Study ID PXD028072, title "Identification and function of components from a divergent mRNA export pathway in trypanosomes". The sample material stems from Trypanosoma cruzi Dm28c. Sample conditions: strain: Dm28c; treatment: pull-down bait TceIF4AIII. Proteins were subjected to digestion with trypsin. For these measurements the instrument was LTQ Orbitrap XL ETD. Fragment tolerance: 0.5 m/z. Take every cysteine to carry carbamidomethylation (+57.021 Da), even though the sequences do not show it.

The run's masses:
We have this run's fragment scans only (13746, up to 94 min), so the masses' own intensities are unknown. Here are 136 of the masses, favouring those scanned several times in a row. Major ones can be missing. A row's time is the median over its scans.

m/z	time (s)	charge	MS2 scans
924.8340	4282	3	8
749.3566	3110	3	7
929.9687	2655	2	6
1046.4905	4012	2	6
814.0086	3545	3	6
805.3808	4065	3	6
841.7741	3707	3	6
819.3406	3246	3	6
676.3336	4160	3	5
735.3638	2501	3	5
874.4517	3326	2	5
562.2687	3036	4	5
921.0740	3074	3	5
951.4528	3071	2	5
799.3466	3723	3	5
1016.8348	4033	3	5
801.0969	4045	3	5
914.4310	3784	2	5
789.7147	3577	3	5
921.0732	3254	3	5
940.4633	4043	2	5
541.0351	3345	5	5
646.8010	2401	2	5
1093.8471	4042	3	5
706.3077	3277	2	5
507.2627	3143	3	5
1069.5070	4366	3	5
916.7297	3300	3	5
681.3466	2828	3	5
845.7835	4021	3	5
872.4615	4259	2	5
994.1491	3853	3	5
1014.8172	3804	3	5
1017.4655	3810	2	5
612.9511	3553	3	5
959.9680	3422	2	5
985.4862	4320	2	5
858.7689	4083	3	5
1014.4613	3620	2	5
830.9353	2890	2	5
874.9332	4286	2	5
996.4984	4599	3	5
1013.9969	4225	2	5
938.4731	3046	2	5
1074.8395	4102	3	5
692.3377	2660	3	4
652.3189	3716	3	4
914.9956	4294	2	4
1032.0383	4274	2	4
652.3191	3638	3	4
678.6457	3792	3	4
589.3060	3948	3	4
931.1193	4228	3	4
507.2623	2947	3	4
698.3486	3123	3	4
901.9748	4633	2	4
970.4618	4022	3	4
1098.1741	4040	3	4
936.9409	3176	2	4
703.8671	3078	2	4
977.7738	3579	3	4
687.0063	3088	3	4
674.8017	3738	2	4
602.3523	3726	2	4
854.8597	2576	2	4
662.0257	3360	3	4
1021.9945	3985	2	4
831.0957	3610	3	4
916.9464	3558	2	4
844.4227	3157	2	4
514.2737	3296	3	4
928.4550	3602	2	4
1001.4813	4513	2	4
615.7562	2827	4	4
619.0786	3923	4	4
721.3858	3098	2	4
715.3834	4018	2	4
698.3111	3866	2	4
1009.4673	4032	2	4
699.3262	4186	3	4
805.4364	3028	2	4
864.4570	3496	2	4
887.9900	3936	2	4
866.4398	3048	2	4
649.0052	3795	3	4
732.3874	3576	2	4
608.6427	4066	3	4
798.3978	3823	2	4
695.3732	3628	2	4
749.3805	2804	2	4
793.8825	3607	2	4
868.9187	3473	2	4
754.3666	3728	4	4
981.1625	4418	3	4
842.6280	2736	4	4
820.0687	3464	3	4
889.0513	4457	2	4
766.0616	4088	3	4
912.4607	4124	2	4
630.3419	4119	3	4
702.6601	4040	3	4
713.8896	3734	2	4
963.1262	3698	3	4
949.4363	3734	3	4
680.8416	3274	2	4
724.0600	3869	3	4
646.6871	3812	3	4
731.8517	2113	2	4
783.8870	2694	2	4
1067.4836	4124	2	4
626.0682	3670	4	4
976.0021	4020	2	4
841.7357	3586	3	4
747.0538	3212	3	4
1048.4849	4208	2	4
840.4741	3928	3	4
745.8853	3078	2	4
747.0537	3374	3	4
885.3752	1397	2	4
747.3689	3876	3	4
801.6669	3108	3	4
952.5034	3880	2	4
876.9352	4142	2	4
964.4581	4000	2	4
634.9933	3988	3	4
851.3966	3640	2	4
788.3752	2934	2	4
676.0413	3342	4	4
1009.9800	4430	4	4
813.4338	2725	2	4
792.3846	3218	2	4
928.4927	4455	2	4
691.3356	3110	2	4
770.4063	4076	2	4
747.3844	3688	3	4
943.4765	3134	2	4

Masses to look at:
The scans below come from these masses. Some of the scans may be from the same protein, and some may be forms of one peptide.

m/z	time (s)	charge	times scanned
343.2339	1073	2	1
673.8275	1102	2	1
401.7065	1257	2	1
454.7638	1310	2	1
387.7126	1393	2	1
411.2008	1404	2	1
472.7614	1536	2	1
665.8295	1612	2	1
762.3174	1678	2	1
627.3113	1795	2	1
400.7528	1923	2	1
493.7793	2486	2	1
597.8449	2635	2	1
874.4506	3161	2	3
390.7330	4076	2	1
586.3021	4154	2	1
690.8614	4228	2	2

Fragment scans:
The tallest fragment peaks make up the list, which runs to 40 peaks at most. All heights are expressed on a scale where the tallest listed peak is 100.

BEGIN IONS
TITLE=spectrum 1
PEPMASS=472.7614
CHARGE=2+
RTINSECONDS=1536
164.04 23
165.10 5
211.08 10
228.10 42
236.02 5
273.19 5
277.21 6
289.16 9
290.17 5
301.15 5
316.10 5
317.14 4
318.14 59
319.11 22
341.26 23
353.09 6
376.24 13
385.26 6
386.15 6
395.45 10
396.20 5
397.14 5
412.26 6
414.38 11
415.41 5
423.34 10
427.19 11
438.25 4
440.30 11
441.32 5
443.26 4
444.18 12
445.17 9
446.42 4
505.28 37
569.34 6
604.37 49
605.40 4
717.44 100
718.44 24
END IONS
Peptide matches:
#1 VQISVENR - 85%
#2 VQIVSENR - 15%
Two adjacent residues could be the other way round.
Source protein: IQ calmodulin-binding protein (TCDM_00555, V5BSD1)
Ion assignments, assuming the first:
211.08 → b2-NH3
228.10 → b2
289.16 → y2
341.26 → b3
414.38 → y7-H2O++
423.34 → y7++
604.37 → y5
605.40 → y5 M+1
717.44 → y6
718.44 → y6 M+1

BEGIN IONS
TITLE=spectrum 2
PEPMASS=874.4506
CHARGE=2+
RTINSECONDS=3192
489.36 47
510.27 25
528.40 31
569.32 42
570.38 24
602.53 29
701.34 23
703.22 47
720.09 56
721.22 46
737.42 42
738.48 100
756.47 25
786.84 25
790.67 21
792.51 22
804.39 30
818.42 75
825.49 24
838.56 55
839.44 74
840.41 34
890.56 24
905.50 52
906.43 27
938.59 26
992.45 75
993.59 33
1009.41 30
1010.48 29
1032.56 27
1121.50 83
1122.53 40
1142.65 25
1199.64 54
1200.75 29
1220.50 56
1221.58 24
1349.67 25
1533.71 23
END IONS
Peptide matches:
#1 TIALEVESSDTIENVK - 99%
Source protein: Ubiquitin-ribosomal protein eL40 fusion protein (FUS1, P14795) (or a close relative)
Ion assignments:
489.36 → y4
510.27 → b5-H2O
528.40 → b5
602.53 → y5
703.22 → y6
738.48 → b7-H2O
756.47 → b7
818.42 → y7
825.49 → b8-H2O
905.50 → y8
906.43 → y8 M+1
992.45 → y9
993.59 → y9 M+1
1121.50 → y10
1122.53 → y10 M+1
1220.50 → y11
1221.58 → y11 M+1
1349.67 → y12
1533.71 → y14

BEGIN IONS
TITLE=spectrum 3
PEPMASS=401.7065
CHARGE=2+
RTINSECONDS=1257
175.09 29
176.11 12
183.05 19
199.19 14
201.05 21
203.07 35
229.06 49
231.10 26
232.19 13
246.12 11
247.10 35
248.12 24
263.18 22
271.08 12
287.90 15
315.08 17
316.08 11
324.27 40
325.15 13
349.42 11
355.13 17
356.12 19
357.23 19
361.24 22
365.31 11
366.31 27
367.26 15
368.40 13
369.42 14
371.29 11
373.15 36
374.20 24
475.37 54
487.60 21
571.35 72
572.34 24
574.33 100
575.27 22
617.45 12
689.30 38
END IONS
Peptide matches:
#1 IDVNEGR - 95%
Source protein: Ubiquitin-activating enzyme e1 (TCDM_08968, V5BB41)
Ion assignments:
175.09 → y1
229.06 → b2
232.19 → y2
287.90 → y5++
361.24 → y3
475.37 → y4
571.35 → b5
572.34 → b5 M+1
574.33 → y5
575.27 → y5 M+1
689.30 → y6

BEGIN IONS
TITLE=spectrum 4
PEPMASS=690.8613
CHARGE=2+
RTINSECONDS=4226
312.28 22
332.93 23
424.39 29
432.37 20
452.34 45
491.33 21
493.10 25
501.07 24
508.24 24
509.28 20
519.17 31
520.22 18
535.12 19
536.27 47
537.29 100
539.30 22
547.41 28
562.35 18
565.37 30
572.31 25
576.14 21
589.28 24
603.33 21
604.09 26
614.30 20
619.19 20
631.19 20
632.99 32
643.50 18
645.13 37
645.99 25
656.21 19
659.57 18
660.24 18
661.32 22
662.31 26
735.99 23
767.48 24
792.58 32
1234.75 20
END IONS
Peptide matches:
#1 [+27.9949]-SPVNYNLLTGFK - 75%
#2 S[+27.9949]PVNYNLLTGFK - 15%
Same sequence; the site is what is uncertain.
Source protein: ATPase alpha subunit (TCDM_07023, V5AVB0)
Ion assignments, assuming the first:
312.28 → b3
452.34 → y4
547.41 → y5-H2O
565.37 → y5
572.31 → b5-NH3
589.28 → b5
792.58 → y7
1234.75 → b11

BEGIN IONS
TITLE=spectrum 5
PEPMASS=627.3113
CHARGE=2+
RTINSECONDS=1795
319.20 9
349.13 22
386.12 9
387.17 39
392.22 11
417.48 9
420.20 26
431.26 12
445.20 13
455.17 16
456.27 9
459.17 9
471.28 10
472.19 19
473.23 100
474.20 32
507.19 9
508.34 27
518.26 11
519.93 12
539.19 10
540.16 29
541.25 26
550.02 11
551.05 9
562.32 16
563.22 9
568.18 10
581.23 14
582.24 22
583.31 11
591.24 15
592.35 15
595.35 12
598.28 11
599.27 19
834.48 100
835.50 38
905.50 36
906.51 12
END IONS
Peptide matches:
#1 YGQAPQYAEVK - 60%
#2 something unlisted - 40%
Source protein: Uncharacterized protein (C3747_51g228, A0A2V2VDJ1), if the peptide is right
Ion assignments:
349.13 → b3
392.22 → a4
420.20 → b4
592.35 → y5-NH3
834.48 → y7
835.50 → y7 M+1
905.50 → y8
906.51 → y8 M+1

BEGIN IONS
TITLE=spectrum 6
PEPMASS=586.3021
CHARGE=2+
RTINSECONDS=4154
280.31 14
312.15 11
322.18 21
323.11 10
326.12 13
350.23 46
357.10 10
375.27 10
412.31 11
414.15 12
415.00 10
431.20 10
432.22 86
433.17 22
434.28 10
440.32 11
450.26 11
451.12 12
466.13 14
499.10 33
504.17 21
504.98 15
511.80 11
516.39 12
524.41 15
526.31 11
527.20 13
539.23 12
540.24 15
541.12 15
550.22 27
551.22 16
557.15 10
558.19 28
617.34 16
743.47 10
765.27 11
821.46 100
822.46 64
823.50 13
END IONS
Peptide matches: no confident match

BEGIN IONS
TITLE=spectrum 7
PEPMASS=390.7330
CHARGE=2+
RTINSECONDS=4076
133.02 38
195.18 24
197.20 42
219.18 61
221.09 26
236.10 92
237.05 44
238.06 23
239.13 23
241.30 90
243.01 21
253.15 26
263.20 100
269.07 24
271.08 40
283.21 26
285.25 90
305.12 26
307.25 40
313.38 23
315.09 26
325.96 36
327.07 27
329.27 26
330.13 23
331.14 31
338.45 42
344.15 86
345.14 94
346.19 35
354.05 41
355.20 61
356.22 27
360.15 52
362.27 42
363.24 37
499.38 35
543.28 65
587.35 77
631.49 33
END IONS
Peptide matches: unidentified

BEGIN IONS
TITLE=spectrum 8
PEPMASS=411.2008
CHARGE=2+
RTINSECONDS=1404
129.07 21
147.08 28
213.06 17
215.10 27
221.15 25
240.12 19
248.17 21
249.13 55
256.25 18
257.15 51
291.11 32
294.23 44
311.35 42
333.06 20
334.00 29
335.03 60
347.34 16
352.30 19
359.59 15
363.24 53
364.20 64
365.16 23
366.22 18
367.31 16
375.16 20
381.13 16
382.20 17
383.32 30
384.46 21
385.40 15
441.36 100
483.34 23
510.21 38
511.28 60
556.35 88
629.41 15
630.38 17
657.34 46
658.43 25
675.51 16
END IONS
Peptide matches: unassigned

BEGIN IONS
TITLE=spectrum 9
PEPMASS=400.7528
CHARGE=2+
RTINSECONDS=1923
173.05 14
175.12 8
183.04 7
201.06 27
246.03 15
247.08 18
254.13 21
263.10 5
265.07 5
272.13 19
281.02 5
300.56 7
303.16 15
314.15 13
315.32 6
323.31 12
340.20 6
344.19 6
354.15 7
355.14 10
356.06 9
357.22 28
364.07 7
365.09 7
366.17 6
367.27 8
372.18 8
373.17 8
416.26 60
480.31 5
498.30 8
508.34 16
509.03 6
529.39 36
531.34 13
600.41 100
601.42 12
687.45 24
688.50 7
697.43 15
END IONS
Peptide matches:
#1 LSALIQR - 99%
Source protein: RNA helicase (TCDM_04204, V5B1V6)
Ion assignments:
173.05 → a2
175.12 → y1
183.04 → b2-H2O
201.06 → b2
254.13 → b3-H2O
272.13 → b3
303.16 → y2
344.19 → y6++
357.22 → a4
367.27 → b4-H2O
416.26 → y3
480.31 → b5-H2O
498.30 → b5
529.39 → y4
600.41 → y5
601.42 → y5 M+1
687.45 → y6
688.50 → y6 M+1

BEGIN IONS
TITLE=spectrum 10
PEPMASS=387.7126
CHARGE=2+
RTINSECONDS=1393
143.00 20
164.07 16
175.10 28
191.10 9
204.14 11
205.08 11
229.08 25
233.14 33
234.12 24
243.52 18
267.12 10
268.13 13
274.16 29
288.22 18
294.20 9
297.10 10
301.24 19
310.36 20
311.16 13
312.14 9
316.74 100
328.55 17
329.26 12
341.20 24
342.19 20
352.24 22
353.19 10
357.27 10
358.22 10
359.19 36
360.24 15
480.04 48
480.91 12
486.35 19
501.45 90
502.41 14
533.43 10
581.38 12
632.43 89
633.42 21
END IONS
Peptide matches:
#1 AAMLSPGK - 98%
Source protein: ATPase alpha subunit (TCDM_07023, V5AVB0)
Ion assignments:
143.00 → b2
204.14 → y2
274.16 → b3
301.24 → y3
316.74 → y6++
352.24 → y7++
501.45 → y5
502.41 → y5 M+1
632.43 → y6
633.42 → y6 M+1

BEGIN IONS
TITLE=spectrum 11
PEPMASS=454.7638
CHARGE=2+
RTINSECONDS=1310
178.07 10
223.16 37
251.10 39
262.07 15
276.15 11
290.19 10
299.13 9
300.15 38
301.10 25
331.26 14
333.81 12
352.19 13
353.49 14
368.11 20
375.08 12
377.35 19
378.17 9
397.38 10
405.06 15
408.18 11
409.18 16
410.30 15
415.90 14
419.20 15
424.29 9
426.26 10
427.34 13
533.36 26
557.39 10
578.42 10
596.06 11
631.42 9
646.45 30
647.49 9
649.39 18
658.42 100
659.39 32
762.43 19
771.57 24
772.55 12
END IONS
Peptide matches:
#1 HITPEAIK - 99%
Source protein: Cytochrome c oxidase subunit IV (TCDM_05015, V5BF65)
Ion assignments:
223.16 → a2
251.10 → b2
331.26 → y3
352.19 → b3
557.39 → y5
578.42 → b5
631.42 → b6-H2O
649.39 → b6
658.42 → y6
659.39 → y6 M+1
762.43 → b7
771.57 → y7
772.55 → y7 M+1

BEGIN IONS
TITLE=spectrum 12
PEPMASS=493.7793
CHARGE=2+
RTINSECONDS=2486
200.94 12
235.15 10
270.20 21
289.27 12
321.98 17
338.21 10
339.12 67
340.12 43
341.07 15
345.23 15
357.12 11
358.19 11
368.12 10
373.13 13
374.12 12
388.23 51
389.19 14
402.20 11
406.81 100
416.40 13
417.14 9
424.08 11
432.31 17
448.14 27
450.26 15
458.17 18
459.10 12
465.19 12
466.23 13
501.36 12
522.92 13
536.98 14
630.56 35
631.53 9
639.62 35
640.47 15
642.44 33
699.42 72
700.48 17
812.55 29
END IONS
Peptide matches:
#1 SSLGPIGLDK - 99%
Source protein: T-complex protein 1 subunit alpha (C4B63_20g172, A0A2V2VHS0)
Ion assignments:
270.20 → b3-H2O
321.98 → y6++
345.23 → b4
406.81 → y8++
432.31 → y4
642.44 → y6
699.42 → y7
700.48 → y7 M+1
812.55 → y8

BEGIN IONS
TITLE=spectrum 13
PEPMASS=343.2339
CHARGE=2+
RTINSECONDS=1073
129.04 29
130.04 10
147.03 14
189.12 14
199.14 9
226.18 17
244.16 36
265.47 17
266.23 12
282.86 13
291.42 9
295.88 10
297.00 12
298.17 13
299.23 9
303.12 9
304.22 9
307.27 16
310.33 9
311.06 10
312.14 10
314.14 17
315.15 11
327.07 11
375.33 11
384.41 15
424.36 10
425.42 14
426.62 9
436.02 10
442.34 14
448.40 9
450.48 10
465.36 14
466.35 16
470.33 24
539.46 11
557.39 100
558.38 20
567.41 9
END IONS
Peptide matches: not identified

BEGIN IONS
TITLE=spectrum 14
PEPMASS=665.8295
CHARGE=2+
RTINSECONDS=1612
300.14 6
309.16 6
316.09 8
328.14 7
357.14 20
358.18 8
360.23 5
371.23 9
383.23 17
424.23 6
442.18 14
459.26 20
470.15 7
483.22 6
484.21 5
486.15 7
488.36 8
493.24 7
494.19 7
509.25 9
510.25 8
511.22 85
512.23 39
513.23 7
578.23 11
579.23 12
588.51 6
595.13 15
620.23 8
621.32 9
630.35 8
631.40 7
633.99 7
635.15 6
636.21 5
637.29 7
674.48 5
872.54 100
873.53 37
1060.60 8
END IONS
Peptide matches:
#1 AAQGMPTSVQNAR - 99%
Source protein: T-complex protein 1 subunit alpha (C4B63_20g172, A0A2V2VHS0)
Ion assignments:
300.14 → a4
328.14 → b4
360.23 → y3
442.18 → b5-NH3
459.26 → b5
488.36 → y4
595.13 → y11++
630.35 → y12++
674.48 → y6
872.54 → y8
873.53 → y8 M+1
1060.60 → y10

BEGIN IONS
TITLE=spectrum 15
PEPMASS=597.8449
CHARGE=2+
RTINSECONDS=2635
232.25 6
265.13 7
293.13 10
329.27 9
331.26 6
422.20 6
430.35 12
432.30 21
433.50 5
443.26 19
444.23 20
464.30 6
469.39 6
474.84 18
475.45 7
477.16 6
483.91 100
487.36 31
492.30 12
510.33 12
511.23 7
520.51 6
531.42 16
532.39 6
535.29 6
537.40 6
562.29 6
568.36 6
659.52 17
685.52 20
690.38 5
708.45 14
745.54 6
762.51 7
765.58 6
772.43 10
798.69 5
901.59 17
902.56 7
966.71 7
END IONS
Peptide matches:
#1 EVPAIVVGTPGR - 99%
Source protein: RNA helicase (TCDM_04204, V5B1V6)
Ion assignments:
232.25 → y2
329.27 → y3
430.35 → y4
469.39 → y5-H2O
474.84 → y10-H2O++
483.91 → y10++
487.36 → y5
492.30 → b5-H2O
510.33 → b5
568.36 → y6-H2O
685.52 → y7
708.45 → b7
765.58 → b8
798.69 → y8
966.71 → y10

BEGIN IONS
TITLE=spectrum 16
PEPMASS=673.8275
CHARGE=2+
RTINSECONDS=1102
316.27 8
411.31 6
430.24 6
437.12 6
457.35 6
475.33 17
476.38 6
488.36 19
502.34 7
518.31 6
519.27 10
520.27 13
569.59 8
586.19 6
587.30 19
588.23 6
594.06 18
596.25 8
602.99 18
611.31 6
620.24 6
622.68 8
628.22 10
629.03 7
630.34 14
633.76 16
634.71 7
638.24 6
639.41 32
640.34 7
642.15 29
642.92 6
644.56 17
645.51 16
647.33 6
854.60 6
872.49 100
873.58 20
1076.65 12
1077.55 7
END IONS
Compared with scan 14, the neutral mass is about 16.00 Da heavier. The peaks in common include that scan's y4 and y8. Shifted by that mass, divided by the ion's charge: that scan's b5 to 475.33, y10 to 1076.65, y11++ to 602.99.
Peptide matches:
#1 AAQGM[+15.9949]PTSVQNAR - 99%
Source protein: T-complex protein 1 subunit alpha (C4B63_20g172, A0A2V2VHS0)
Ion assignments:
457.35 → b5-H2O
475.33 → b5
476.38 → b5 M+1
488.36 → y4
587.30 → y5
588.23 → y5 M+1
594.06 → y11-H2O++
602.99 → y11++
854.60 → y8-H2O
872.49 → y8
873.58 → y8 M+1
1076.65 → y10
1077.55 → y10 M+1

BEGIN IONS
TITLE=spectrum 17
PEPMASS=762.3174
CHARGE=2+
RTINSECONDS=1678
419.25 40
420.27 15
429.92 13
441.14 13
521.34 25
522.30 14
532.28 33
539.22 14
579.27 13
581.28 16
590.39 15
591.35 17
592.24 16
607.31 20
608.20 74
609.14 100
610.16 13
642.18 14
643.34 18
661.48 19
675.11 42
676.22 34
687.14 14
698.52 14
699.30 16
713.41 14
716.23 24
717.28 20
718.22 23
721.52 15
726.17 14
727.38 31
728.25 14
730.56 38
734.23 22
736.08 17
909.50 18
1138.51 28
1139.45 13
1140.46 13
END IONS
Peptide matches:
#1 GNDVNDM[+15.9949]TEIEDR - 99%
Source protein: Squalene monooxygenase (TCDM_04105, V5BRL1)
Ion assignments:
419.25 → y3
420.27 → y3 M+1
532.28 → y4
643.34 → y5-H2O
661.48 → y5
909.50 → y7
1138.51 → y9
1139.45 → y9 M+1

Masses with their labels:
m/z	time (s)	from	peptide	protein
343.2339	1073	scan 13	not assigned	-
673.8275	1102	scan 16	AAQGM[+15.9949]PTSVQNAR	T-complex protein 1 subunit alpha (A0A2V2VHS0)
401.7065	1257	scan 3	IDVNEGR	Ubiquitin-activating enzyme e1 (V5BB41)
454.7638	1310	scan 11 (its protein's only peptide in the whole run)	HITPEAIK	Cytochrome c oxidase subunit IV (V5BF65) (rests on one peptide)
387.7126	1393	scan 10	AAMLSPGK	ATPase alpha subunit (V5AVB0)
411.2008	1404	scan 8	not assigned	-
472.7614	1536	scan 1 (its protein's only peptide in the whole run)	VQISVENR	IQ calmodulin-binding protein (V5BSD1) (rests on one peptide)
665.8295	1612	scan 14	AAQGMPTSVQNAR	T-complex protein 1 subunit alpha (A0A2V2VHS0)
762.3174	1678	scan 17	GNDVNDM[+15.9949]TEIEDR	Squalene monooxygenase (V5BRL1)
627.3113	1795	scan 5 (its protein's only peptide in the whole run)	YGQAPQYAEVK (uncertain)	Uncharacterized protein (A0A2V2VDJ1), if the peptide is right (rests on one peptide)
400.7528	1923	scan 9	LSALIQR	RNA helicase (V5B1V6)
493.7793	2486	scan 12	SSLGPIGLDK	T-complex protein 1 subunit alpha (A0A2V2VHS0)
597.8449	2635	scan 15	EVPAIVVGTPGR	RNA helicase (V5B1V6)
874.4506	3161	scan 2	TIALEVESSDTIENVK	FUS1 (or a close relative)
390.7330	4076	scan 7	not assigned	-
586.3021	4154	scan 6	not assigned	-
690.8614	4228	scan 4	[+27.9949]-SPVNYNLLTGFK (site uncertain)	ATPase alpha subunit (V5AVB0)

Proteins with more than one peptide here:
- Scans 4 and 10: 2 peptides of ATPase alpha subunit (TCDM_07023, V5AVB0). These scans cover residues 174-185 and 343-350 of its 581 residues.
- Scans 9 and 15: 2 peptides of RNA helicase (TCDM_04204, V5B1V6). These scans cover residues 160-178 of its 436 residues.
- Scans 12, 14 and 16: 2 peptides of T-complex protein 1 subunit alpha (C4B63_20g172, A0A2V2VHS0). These scans cover residues 38-47 and 225-237 of its 547 residues.